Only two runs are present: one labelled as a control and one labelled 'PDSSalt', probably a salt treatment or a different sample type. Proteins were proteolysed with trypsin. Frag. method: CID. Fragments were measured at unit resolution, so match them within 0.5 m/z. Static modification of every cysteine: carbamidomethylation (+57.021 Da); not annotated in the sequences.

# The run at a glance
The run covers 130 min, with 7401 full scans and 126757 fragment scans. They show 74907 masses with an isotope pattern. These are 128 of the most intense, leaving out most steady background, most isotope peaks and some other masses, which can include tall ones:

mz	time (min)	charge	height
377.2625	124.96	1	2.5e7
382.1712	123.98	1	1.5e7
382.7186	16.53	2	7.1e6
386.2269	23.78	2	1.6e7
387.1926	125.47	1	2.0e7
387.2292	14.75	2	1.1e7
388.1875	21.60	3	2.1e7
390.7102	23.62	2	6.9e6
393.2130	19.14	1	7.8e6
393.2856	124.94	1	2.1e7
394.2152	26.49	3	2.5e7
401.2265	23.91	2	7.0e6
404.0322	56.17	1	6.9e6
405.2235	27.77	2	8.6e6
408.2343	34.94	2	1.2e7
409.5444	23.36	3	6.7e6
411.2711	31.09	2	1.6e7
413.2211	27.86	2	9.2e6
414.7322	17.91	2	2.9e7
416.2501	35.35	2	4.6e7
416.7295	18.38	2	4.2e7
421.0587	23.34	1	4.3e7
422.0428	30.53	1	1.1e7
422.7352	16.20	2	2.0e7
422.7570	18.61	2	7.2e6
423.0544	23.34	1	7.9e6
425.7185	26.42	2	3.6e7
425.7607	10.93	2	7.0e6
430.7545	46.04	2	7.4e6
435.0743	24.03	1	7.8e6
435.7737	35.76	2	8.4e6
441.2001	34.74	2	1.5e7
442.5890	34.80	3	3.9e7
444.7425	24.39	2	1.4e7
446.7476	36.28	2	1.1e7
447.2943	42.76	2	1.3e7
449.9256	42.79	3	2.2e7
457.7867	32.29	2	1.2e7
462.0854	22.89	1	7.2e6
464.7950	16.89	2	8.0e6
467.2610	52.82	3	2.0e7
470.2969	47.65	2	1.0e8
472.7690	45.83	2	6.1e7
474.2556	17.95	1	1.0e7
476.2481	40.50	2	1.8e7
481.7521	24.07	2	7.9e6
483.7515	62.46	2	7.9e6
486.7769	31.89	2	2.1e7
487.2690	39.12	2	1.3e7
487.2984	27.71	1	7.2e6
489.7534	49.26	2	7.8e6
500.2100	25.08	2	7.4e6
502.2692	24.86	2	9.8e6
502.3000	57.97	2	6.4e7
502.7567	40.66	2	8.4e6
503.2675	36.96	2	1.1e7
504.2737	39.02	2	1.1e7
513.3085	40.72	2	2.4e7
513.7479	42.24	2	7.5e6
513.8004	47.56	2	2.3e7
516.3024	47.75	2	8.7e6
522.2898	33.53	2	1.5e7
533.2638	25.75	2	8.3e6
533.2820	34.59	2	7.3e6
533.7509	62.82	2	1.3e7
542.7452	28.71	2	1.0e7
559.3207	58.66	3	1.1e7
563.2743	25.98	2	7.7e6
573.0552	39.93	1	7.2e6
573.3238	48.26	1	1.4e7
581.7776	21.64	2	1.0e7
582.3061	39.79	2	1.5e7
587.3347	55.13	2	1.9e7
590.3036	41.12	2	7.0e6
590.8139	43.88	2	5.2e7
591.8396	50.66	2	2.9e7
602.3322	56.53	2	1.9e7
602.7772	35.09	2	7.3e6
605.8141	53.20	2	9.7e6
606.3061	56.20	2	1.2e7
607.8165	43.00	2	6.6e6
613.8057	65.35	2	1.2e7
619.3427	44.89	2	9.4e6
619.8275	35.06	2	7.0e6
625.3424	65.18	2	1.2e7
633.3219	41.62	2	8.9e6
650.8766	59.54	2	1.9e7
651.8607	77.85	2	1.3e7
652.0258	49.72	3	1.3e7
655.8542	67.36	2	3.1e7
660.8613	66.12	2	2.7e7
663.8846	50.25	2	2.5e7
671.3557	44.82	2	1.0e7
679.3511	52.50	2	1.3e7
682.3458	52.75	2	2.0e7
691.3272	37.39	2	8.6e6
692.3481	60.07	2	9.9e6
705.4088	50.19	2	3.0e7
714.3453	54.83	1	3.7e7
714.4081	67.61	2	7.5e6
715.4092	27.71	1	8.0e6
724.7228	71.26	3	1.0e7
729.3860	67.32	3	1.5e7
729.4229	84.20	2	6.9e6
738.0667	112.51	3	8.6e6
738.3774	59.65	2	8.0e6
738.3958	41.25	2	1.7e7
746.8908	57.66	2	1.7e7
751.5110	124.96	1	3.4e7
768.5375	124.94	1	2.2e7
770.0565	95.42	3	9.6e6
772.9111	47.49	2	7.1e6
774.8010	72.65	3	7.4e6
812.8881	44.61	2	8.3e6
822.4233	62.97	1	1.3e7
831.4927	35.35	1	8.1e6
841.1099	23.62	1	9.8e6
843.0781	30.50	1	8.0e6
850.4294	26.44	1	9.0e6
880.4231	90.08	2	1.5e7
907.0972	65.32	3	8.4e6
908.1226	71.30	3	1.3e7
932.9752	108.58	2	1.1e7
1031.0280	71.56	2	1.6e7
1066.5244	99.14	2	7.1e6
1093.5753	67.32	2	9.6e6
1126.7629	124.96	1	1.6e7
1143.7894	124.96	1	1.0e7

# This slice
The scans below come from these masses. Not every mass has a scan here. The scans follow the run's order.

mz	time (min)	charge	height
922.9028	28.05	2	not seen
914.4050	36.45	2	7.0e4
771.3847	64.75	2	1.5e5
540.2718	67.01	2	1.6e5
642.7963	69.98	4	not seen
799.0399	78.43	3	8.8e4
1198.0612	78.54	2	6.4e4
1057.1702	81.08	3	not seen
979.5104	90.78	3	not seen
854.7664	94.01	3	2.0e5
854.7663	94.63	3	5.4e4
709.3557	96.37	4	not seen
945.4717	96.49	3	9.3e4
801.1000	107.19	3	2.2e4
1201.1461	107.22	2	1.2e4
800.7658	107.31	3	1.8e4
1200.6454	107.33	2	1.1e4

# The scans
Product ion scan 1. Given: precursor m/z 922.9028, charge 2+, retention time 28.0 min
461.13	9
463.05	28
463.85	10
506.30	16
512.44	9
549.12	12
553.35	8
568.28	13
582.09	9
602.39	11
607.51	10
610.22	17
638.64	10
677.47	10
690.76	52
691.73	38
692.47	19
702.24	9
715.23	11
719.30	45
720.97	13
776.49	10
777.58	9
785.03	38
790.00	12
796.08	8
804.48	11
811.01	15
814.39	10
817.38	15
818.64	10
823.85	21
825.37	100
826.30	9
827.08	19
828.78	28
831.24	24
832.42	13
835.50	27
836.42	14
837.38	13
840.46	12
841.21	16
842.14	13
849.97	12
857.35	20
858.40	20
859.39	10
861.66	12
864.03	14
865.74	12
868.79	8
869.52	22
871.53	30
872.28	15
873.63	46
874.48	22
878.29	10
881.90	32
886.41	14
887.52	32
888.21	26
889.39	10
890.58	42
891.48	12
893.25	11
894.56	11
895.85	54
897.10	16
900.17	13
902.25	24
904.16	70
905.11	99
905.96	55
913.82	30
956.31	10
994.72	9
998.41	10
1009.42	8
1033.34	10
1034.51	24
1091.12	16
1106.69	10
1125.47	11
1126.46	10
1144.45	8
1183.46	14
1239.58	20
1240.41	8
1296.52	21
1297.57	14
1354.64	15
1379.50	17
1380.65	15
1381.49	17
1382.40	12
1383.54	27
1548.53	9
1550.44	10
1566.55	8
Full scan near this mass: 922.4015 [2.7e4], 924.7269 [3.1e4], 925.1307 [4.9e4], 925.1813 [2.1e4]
Best candidate: TSSSGAGGGGGFSGGGN[Deamidated]NM[Oxidation]LR
Estimated confidence: medium
Next best: TSSSGAGGGGGFSGGGNNM[Oxidation]LR isolated at M+1 (very low); TSSSGAGGGGGFSGGGNN[Deamidated]M[Oxidation]LR (very low)
A deamidated peptide is hard to tell from a heavier isotope of the unmodified one.
What each peak is (first sequence): 549.12: y4+, 835.50: y8+, 1183.46: y12+, 1354.64: y15+, 719.30: b10+, 1296.52: b17+, 817.38: y8-H2O+, 776.49: b11+ or y18-H2O++, 913.82: p-H2O++, 836.42: y8+ iso1

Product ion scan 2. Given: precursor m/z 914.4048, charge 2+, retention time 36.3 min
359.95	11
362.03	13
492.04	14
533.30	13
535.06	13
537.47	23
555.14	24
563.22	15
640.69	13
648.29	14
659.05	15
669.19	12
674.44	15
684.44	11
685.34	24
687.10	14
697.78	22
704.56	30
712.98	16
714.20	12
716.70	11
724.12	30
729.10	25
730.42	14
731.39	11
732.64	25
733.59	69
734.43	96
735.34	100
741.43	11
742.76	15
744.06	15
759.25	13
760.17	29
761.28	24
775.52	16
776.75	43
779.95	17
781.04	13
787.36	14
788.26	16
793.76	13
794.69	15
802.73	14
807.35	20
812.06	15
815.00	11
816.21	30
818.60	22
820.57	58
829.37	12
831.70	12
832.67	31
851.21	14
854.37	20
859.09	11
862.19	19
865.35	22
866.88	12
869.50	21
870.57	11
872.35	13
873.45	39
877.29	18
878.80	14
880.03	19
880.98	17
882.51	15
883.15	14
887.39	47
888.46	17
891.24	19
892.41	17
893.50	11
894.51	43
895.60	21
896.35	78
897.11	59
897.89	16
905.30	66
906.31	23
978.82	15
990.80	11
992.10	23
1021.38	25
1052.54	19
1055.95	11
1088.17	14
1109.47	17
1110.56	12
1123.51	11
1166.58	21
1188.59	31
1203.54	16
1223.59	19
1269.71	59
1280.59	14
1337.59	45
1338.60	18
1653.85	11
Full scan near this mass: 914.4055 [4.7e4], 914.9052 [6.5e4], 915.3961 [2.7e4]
Best candidate: TSSSGAGGGGGFSGGGNNMLR
Estimated confidence: high
What each peak is: 533.30: y4+, 1052.54: y10+, 1109.47: y11+, 1166.58: y12+, 1223.59: y13+, 1280.59: y14+, 1337.59: y15+, 733.59: y17++, 776.75: y18++, 820.57: y19++, 1653.85: b20+, 1110.56: y11+ iso1, 1338.60: y15+ iso1

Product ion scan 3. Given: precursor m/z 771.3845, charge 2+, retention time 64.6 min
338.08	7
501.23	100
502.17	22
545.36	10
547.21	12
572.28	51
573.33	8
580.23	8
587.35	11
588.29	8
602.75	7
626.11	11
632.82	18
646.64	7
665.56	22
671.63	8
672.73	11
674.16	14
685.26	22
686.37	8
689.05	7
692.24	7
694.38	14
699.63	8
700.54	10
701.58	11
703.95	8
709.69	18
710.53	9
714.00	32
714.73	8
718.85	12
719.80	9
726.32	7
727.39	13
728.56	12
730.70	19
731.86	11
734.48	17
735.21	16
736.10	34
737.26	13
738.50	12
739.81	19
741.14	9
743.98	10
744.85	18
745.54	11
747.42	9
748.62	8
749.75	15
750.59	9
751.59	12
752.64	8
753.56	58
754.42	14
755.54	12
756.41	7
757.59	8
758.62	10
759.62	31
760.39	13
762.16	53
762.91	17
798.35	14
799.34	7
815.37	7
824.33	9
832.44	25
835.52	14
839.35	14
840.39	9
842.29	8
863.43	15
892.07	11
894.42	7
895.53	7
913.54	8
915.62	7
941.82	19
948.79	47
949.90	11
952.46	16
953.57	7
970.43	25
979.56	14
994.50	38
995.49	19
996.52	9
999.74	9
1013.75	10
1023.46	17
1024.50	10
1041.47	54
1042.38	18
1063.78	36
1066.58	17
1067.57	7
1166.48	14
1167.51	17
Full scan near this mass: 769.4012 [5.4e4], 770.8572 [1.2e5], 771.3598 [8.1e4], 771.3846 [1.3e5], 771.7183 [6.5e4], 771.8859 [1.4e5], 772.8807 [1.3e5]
Best candidate: EFAQSFFLAPQEK
Estimated confidence: high
What each peak is: 501.23: y4+, 572.28: y5+, 685.26: y6+, 832.44: y7+, 979.56: y8+, 1066.58: y9+, 970.43: b8+, 1041.47: b9+, 815.37: y7-NH3+, 692.24: b6-H2O+, 839.35: b7-H2O+, 952.46: b8-H2O+, 1023.46: b9-H2O+, 762.16: p-H2O++, 502.17: y4+ iso1, 573.33: y5+ iso1, 686.37: y6+ iso1, 840.39: b7-H2O+ iso1, 953.57: b8-H2O+ iso1, 1042.38: b9+ iso1, 1067.57: y9+ iso1

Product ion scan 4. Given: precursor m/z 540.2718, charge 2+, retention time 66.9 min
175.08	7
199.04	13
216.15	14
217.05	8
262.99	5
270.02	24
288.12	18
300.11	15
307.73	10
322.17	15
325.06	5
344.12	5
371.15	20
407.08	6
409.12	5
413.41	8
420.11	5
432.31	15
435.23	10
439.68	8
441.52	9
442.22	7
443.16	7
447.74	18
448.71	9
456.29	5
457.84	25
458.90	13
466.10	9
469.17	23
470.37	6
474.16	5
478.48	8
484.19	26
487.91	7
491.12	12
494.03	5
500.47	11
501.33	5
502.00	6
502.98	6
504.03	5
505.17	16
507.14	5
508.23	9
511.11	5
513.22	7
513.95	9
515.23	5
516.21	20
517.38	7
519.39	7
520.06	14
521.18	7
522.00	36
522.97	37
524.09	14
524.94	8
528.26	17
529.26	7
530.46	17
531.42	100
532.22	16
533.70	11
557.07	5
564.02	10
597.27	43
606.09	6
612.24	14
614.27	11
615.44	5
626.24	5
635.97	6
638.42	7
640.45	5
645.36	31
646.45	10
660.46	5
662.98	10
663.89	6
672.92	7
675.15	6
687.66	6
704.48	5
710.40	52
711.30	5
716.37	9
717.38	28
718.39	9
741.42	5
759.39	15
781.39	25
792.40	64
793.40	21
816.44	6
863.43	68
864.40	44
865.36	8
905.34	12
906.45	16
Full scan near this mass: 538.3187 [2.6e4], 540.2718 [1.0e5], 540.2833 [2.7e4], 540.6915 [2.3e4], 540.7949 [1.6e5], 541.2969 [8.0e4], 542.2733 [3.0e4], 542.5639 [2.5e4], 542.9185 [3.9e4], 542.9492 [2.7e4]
Best candidate: DTAFEDLLR
Estimated confidence: low
What each peak is: 175.08: y1+, 516.21: y4+, 645.36: y5+, 792.40: y6+, 863.43: y7+, 432.31: y7++, 435.23: b4+, 905.34: b8+, 199.04: b2-H2O+, 270.02: b3-H2O+, 288.12: b3+ or y2+, 531.42: p-H2O++, 517.38: y4+ iso1, 646.45: y5+ iso1, 793.40: y6+ iso1, 864.40: y7+ iso1

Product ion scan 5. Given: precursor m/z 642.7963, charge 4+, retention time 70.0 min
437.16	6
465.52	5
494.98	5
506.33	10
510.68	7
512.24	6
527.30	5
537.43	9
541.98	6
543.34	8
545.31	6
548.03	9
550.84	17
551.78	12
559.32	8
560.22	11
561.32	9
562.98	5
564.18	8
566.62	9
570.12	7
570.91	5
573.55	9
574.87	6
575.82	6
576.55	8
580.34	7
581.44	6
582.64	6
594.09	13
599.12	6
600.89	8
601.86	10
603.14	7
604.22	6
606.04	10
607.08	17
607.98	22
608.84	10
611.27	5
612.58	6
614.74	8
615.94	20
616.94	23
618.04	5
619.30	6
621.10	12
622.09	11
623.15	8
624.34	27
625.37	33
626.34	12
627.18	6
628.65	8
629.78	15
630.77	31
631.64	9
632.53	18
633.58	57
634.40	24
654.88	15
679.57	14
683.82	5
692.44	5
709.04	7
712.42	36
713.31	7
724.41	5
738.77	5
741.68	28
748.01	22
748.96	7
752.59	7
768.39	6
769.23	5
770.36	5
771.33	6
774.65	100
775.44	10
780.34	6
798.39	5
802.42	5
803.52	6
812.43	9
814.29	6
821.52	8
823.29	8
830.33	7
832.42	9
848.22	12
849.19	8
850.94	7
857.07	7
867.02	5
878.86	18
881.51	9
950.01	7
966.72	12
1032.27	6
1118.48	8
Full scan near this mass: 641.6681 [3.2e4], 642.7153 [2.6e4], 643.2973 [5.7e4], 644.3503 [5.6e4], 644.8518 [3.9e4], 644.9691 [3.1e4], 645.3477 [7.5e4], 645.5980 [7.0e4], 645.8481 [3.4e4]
Best candidate: SCVWHAADFADGELKDEMFAIR
Estimated confidence: high
What each peak is: 506.33: y4+, 881.51: y7+, 654.88: y11++, 712.42: y12++, 748.01: y13++, 821.52: y14++, 878.86: y15++, 633.58: y17+++, 679.57: y18+++, 774.65: y20+++, 812.43: b7+, 630.77: b11++, 966.72: b17++

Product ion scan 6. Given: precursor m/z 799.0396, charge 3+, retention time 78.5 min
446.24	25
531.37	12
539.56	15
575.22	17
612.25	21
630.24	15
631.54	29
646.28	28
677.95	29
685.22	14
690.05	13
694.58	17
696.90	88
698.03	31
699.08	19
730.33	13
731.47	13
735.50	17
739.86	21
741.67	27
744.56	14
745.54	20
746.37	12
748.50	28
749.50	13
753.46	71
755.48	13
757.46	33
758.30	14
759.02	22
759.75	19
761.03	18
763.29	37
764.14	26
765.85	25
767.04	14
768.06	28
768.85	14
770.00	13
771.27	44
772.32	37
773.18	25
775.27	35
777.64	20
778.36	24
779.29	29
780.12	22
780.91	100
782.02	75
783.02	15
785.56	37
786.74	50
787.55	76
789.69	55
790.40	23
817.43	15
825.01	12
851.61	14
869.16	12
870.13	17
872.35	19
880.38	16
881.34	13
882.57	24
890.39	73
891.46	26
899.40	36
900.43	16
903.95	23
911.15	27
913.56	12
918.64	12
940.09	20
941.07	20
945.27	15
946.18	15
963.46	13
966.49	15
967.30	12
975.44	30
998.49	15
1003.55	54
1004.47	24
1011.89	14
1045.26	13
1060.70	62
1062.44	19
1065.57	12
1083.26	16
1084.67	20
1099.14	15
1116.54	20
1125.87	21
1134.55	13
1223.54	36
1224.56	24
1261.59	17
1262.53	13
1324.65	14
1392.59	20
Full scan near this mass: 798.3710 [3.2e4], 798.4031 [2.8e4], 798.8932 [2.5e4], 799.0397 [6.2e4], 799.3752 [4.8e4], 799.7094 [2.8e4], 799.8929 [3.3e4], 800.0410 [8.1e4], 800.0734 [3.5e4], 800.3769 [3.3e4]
Best candidate: NLGASGEGNVYAQMIDEAEGLEK
Estimated confidence: high
What each peak is: 446.24: y4+, 575.22: y5+, 646.28: y6+, 775.27: y7+, 890.39: y8+, 1003.55: y9+, 1134.55: y10+, 1084.67: y21++, 899.40: b10+, 1062.44: b11+, 1261.59: b13+, 1392.59: b14+, 696.90: b14++, 753.46: b15++, 911.15: b18++, 975.44: b19++, 1060.70: b21++, 612.25: b7-NH3+, 891.46: y8+ iso1, 900.43: b10+ iso1, 1004.47: y9+ iso1

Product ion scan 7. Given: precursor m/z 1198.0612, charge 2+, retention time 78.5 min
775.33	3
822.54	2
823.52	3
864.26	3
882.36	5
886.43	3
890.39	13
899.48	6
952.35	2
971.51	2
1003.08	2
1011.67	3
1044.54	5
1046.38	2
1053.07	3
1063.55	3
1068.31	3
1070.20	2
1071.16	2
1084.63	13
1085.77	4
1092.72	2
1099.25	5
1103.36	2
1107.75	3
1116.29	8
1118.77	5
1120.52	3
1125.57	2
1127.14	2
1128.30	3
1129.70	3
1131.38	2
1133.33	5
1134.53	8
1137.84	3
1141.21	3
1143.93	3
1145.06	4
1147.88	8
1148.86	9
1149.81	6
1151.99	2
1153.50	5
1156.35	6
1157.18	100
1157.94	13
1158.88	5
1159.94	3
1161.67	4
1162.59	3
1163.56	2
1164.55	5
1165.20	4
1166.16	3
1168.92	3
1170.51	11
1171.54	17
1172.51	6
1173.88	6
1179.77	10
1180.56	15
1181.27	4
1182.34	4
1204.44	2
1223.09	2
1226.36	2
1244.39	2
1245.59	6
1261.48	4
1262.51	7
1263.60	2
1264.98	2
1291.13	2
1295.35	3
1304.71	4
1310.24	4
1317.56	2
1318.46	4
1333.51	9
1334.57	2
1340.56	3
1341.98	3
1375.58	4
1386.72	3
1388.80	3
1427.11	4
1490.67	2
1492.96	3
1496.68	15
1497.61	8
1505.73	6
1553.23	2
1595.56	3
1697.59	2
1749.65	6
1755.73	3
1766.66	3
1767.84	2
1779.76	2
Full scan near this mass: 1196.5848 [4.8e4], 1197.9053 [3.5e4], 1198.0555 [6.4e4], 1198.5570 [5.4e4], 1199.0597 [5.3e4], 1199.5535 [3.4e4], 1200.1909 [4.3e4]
Same neutral mass as scan 6, in a different charge state and at about the same time. Recurring here: scan 6's b10+, b13+, y7+, y8+, y10+ and y21++.
Best candidate: NLGASGEGNVYAQMIDEAEGLEK
Estimated confidence: high
What each peak is: 775.33: y7+, 890.39: y8+, 1134.53: y10+, 1262.51: y11+, 1333.51: y12+, 1496.68: y13+, 1084.63: y21++, 899.48: b10+, 1261.48: b13+, 1505.73: b15+, 1245.59: y11-NH3+, 882.36: b10-NH3+, 1044.54: b11-H2O+, 1375.58: b14-NH3+, 1263.60: y11+ iso1, 1334.57: y12+ iso1, 1497.61: y13+ iso1

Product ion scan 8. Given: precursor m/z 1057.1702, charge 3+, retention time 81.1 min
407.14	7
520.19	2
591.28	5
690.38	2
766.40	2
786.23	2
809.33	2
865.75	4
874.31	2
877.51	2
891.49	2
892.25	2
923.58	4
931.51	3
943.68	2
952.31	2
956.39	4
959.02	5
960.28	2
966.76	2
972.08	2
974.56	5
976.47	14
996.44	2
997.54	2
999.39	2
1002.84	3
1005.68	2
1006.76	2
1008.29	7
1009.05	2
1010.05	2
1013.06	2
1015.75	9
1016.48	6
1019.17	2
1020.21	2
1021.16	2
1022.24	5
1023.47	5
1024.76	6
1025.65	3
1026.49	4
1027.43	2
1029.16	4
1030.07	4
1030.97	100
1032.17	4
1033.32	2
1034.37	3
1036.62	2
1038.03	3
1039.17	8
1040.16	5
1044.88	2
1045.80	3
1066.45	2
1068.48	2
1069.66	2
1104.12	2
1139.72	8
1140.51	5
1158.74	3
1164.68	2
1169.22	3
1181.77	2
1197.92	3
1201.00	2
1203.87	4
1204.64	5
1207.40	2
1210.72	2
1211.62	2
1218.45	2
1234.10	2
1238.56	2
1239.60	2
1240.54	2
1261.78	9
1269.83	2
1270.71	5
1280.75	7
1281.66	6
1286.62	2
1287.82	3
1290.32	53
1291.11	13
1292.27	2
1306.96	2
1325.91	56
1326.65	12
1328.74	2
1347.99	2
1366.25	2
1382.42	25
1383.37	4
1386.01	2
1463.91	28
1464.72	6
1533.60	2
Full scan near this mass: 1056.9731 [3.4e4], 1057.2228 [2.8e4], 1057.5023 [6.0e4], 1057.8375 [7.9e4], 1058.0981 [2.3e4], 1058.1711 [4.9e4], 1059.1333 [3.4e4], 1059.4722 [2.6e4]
Best candidate: NEYLAGDEFTLADLSHLPDSQYIVSSER
Estimated confidence: low
Next best: NEYLAGDEFTLADLSHLPDSQYLVSSER (low)
Leucine and isoleucine cannot be told apart here.
What each peak is (first sequence): 1280.75: y11+, 809.33: y14++, 923.58: y16++, 959.02: y17++, 1015.75: y18++, 1139.72: y20++, 1261.78: y22++, 1290.32: y23++, 1325.91: y24++, 1382.42: y25++, 1463.91: y26++, 976.47: y26+++, 407.14: b3+, 591.28: b5+, 874.31: b8-H2O+, 1281.66: y11+ iso1

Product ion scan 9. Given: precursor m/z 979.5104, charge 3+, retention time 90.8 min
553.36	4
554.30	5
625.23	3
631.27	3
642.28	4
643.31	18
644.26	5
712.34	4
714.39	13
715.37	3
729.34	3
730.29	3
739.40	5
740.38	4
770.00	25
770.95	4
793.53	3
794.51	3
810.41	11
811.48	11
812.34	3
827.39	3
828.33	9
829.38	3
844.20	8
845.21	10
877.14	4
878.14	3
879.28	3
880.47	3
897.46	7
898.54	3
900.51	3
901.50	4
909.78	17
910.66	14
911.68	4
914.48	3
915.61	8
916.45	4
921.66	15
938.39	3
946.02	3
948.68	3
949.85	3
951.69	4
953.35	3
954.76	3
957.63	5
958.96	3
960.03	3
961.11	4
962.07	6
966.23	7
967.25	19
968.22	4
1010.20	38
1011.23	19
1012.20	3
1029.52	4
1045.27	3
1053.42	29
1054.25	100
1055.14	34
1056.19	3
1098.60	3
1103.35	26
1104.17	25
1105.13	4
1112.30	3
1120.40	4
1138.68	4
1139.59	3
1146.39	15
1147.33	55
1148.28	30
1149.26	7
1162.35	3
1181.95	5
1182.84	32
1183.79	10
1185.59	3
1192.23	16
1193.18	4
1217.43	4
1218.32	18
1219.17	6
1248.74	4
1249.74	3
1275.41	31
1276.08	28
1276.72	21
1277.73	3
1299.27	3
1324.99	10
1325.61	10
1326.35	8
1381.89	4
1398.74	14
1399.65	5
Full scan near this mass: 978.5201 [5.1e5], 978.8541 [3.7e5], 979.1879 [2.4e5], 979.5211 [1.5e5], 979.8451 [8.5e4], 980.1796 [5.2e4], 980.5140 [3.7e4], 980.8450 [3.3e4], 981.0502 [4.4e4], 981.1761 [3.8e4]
Best candidate: DIIVISGGPWFNVPQGNLDSLAPAAQEK
Estimated confidence: fairly high
What each peak is: 643.31: y6+, 714.39: y7+, 827.39: y8+, 914.48: y9+, 1029.52: y10+, 770.00: y15++, 1192.23: y23++, 554.30: b5+, 1185.59: b11+, 1398.74: b13+, 1147.33: b22++, 1103.35: b21-H2O++, 810.41: y8-NH3+ or y16-H2O++, 644.26: y6+ iso1, 715.37: y7+ iso1, 1399.65: b13+ iso1

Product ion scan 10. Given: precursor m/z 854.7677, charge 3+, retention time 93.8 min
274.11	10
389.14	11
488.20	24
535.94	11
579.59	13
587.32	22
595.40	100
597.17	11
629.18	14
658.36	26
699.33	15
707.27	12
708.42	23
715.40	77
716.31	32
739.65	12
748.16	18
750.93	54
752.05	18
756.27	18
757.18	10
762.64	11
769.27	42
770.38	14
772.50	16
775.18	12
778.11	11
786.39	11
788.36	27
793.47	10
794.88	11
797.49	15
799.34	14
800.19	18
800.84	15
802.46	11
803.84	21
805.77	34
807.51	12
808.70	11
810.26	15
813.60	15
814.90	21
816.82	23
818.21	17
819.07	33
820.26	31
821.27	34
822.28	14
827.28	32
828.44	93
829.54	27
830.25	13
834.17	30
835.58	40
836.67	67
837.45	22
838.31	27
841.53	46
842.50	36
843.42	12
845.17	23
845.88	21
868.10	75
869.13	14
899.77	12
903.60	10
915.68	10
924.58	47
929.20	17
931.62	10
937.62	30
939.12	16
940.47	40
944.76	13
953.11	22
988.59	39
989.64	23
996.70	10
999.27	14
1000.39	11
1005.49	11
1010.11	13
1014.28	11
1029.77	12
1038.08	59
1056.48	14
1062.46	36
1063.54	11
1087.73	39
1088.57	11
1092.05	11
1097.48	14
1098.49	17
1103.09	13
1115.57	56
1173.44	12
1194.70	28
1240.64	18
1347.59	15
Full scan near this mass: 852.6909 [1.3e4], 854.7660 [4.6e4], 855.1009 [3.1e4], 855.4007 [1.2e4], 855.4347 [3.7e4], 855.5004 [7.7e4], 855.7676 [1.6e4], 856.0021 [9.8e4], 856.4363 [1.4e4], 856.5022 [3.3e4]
Best candidate: ITDEFTGAGAVGEVCQVIGAVVDVR
Estimated confidence: high
What each peak is: 274.11: y2+, 389.14: y3+, 488.20: y4+, 587.32: y5+, 658.36: y6+, 715.40: y7+, 828.44: y8+, 750.93: y14++, 707.27: b6+, 1062.46: b11+, 1347.59: b14+, 868.10: b17++, 924.58: b18++, 953.11: b19++, 988.59: b20++, 1038.08: b21++, 1087.73: b22++, 1194.70: b24++, 835.58: b8+ or y16++, 716.31: y7+ iso1, 829.54: y8+ iso1, 1063.54: b11+ iso1

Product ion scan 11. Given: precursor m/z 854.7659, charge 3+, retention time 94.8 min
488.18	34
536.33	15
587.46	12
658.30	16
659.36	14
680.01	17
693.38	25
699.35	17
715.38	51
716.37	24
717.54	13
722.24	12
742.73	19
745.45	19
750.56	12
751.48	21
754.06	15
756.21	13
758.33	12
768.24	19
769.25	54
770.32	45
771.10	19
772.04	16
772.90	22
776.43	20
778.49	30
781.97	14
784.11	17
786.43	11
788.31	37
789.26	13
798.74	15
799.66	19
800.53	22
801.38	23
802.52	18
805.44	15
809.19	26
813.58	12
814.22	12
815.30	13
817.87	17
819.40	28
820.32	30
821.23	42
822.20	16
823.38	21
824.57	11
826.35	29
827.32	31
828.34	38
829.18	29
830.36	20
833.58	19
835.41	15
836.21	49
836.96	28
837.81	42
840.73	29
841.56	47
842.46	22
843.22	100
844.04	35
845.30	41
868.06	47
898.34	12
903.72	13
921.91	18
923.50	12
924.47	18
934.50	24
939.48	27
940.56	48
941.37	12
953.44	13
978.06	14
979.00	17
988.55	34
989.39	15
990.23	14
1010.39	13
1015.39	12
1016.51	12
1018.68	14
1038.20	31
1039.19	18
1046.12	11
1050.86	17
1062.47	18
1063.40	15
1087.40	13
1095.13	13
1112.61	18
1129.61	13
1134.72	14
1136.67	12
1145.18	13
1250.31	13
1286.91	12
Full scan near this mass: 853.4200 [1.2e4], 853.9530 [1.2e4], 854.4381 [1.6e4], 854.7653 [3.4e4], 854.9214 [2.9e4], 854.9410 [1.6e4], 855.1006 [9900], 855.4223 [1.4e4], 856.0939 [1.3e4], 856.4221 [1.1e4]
The same precursor as scan 10. The peaks in common include scan 10's b18++, b20++, b21++, y4+, y5+, y6+, y7+ and y8+.
Best candidate: ITDEFTGAGAVGEVCQVIGAVVDVR
Estimated confidence: fairly high
What each peak is: 488.18: y4+, 587.46: y5+, 658.30: y6+, 715.38: y7+, 828.34: y8+, 800.53: y15++, 836.21: y16++, 979.00: y20++, 835.41: b8+, 1062.47: b11+, 868.06: b17++, 924.47: b18++, 988.55: b20++, 1038.20: b21++, 1145.18: b23++, 716.37: y7+ iso1, 1063.40: b11+ iso1

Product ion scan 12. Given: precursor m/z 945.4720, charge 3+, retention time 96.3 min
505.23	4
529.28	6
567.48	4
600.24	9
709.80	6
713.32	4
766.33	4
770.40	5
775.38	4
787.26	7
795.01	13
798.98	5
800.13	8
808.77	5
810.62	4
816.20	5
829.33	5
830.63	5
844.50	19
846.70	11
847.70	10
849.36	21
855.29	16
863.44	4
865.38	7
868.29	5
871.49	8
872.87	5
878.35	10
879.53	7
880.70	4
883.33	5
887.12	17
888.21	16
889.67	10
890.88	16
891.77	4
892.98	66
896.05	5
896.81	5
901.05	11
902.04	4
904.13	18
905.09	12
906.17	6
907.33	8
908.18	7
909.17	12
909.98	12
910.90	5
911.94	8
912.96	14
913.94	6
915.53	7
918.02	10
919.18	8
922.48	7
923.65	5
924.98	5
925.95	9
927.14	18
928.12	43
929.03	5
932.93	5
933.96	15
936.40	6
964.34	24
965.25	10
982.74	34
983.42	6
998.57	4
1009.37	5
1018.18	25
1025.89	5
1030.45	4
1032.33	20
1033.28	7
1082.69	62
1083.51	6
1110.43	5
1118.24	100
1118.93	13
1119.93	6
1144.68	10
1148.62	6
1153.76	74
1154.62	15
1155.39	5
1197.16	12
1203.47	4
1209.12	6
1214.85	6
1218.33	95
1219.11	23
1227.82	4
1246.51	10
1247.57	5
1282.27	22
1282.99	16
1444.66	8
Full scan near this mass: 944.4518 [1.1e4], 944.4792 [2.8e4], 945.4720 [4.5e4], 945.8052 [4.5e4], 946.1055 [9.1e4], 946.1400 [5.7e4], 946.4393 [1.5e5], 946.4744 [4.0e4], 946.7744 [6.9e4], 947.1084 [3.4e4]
Best candidate: SALQEAAEAYLVGLFEDTNLCAIHAK
Estimated confidence: fairly high
What each peak is: 795.01: y14++, 844.50: y15++, 901.05: y16++, 982.74: y17++, 1018.18: y18++, 1082.69: y19++, 1118.24: y20++, 1153.76: y21++, 1218.33: y22++, 1282.27: y23++, 855.29: y23+++, 892.98: y24+++, 529.28: b5+, 600.24: b6+, 871.49: b9+, 1246.51: b12+, 1144.68: y21-H2O++, 1247.57: b12+ iso1

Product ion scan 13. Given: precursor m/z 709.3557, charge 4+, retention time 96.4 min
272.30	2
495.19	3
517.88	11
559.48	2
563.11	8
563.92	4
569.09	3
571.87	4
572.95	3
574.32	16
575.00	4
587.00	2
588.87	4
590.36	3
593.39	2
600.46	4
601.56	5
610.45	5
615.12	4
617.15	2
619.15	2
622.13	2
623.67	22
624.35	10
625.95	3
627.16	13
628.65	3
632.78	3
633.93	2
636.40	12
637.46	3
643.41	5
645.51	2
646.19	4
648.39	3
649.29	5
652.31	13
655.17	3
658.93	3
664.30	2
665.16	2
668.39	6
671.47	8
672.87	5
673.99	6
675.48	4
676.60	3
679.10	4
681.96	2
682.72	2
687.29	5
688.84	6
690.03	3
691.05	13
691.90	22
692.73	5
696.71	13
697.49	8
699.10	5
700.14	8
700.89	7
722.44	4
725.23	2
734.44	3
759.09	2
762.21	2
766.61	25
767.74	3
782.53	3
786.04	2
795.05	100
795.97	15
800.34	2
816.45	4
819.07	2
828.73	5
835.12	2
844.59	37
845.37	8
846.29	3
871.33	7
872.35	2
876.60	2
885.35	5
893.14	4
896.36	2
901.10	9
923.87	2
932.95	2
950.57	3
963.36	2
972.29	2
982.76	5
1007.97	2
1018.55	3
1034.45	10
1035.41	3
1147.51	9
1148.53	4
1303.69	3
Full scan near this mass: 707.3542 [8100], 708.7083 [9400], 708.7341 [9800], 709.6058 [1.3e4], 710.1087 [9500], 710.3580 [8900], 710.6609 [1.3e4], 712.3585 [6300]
The same neutral mass as scan 12, at another charge and at about the same time. The peaks in common include that scan's b9+, y14++, y15++ and y16++.
Best candidate: SALQEAAEAYLVGLFEDTNLCAIHAK
Estimated confidence: high
What each peak is: 636.40: y11++, 766.61: y13++, 795.05: y14++, 844.59: y15++, 901.10: y16++, 800.34: b8+, 871.33: b9+, 1034.45: b10+, 517.88: b10++, 1147.51: b11+, 574.32: b11++, 1303.69: b13+, 652.31: b13++, 872.35: b9+ iso1, 1035.41: b10+ iso1

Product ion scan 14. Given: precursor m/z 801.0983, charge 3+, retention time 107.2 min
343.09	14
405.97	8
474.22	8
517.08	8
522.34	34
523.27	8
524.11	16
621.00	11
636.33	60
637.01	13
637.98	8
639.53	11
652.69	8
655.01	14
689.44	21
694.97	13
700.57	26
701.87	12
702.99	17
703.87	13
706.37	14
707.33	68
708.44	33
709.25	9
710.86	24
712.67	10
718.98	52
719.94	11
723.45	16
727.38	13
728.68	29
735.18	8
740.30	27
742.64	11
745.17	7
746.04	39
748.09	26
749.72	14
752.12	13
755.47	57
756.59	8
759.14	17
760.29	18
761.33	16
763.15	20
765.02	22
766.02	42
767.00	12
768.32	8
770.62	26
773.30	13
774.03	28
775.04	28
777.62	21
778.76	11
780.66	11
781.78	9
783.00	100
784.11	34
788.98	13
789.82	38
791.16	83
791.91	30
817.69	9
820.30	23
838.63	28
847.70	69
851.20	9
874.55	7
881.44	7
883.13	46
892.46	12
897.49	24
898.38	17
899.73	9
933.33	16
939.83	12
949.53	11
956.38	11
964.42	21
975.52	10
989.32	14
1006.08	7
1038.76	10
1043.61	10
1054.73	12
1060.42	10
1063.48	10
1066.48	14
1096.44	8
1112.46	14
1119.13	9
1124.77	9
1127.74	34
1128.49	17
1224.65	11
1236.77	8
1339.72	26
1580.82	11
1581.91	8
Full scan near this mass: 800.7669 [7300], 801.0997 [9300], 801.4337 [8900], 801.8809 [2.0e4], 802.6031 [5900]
Best candidate: SGLSPQTLLDVLDLGAIANPMFK isolated at M+1
Estimated confidence: fairly high
What each peak is: 522.34: y4+, 636.33: y5+, 707.33: y6+, 694.97: y13++, 897.49: b9+, 1224.65: b12+, 1339.72: b13+, 727.38: b14++, 755.47: b15++, 1580.82: b16+, 791.16: b16++, 847.70: b17++, 883.13: b18++, 1127.74: b22++, 1043.61: y10-H2O+, 838.63: b17-H2O++, 523.27: y4+ iso1, 708.44: y6+ iso1, 898.38: b9+ iso1, 1581.91: b16+ iso1

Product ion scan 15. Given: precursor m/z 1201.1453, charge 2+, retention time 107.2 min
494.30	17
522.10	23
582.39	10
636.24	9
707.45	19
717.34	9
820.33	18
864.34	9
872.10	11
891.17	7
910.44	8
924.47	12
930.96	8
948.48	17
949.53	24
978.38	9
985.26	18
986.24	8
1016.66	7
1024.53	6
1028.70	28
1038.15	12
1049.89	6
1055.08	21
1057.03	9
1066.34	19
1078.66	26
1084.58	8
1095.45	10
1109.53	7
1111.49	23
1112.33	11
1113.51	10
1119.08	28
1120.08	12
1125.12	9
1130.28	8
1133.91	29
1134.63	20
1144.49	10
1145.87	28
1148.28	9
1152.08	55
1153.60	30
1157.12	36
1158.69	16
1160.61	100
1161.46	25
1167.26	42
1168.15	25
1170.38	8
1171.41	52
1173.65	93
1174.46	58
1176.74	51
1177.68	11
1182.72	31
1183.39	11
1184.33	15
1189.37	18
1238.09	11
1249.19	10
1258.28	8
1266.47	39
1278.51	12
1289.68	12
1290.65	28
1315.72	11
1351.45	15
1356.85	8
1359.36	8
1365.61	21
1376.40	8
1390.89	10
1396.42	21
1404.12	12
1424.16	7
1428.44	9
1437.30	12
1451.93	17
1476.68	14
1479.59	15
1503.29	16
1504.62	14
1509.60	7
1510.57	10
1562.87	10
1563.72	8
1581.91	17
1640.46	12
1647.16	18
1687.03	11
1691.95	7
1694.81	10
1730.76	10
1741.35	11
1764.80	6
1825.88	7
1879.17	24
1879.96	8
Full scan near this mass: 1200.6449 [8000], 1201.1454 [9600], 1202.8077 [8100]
Best candidate: SGLSPQTLLDVLDLGAIANPMFK isolated at M+1
Estimated confidence: medium
What each peak is: 522.10: y4+, 636.24: y5+, 707.45: y6+, 820.33: y7+, 948.48: y9+, 1176.74: y11+, 1289.68: y12+, 1028.70: y19++, 1157.12: y22++, 1111.49: b11+, 1509.60: b15+, 1764.80: b18+, 1879.17: b19+, 1158.69: y11-H2O+, 1562.87: b16-H2O+, 1112.33: b11+ iso1, 1177.68: y11+ iso1, 1563.72: b16-H2O+ iso1

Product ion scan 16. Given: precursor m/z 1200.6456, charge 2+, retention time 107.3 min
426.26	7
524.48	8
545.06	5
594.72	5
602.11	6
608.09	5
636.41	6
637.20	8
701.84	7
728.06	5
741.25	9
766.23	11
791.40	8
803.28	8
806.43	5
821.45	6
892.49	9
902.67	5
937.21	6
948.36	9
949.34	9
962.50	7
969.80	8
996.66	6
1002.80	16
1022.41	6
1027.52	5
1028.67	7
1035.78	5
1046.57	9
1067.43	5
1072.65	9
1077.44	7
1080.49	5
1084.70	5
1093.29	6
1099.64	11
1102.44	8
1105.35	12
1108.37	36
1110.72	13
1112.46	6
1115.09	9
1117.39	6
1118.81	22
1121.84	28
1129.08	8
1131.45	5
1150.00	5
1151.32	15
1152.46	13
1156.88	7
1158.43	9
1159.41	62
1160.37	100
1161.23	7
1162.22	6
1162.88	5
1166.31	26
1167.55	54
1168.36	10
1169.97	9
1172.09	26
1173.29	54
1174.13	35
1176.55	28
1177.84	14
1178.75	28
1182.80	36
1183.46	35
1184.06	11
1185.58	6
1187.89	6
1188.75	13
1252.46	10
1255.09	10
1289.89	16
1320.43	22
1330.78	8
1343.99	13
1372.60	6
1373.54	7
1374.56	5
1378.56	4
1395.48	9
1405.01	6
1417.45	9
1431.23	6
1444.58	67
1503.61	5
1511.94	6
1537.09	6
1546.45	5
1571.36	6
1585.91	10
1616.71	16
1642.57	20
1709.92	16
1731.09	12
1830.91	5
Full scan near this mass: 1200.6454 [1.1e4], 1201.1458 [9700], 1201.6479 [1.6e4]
Best candidate: SGLSPQTLLDVLDLGAIANPMFK
Estimated confidence: fairly high
What each peak is: 948.36: y9+, 1176.55: y11+, 1289.89: y12+, 1503.61: y14+, 1616.71: y15+, 1830.91: y17+, 1028.67: y19++, 803.28: y7-NH3+, 766.23: b8-H2O+

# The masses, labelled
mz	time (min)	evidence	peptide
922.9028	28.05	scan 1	TSSSGAGGGGGFSGGGN[Deamidated]NM[Oxidation]LR (uncertain)
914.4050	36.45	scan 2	TSSSGAGGGGGFSGGGNNMLR
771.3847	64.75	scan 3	EFAQSFFLAPQEK
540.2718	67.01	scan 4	DTAFEDLLR (uncertain)
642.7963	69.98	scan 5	SCVWHAADFADGELKDEMFAIR
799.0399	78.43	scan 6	NLGASGEGNVYAQMIDEAEGLEK
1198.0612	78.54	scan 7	NLGASGEGNVYAQMIDEAEGLEK
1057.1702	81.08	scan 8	NEYLAGDEFTLADLSHLPDSQYIVSSER (I or L uncertain)
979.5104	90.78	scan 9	DIIVISGGPWFNVPQGNLDSLAPAAQEK
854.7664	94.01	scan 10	ITDEFTGAGAVGEVCQVIGAVVDVR
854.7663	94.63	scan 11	ITDEFTGAGAVGEVCQVIGAVVDVR
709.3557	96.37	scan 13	SALQEAAEAYLVGLFEDTNLCAIHAK
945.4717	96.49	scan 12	SALQEAAEAYLVGLFEDTNLCAIHAK
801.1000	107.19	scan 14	SGLSPQTLLDVLDLGAIANPMFK isolated at M+1
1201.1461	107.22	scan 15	SGLSPQTLLDVLDLGAIANPMFK isolated at M+1 (uncertain)
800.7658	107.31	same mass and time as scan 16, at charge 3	SGLSPQTLLDVLDLGAIANPMFK
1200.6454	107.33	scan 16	SGLSPQTLLDVLDLGAIANPMFK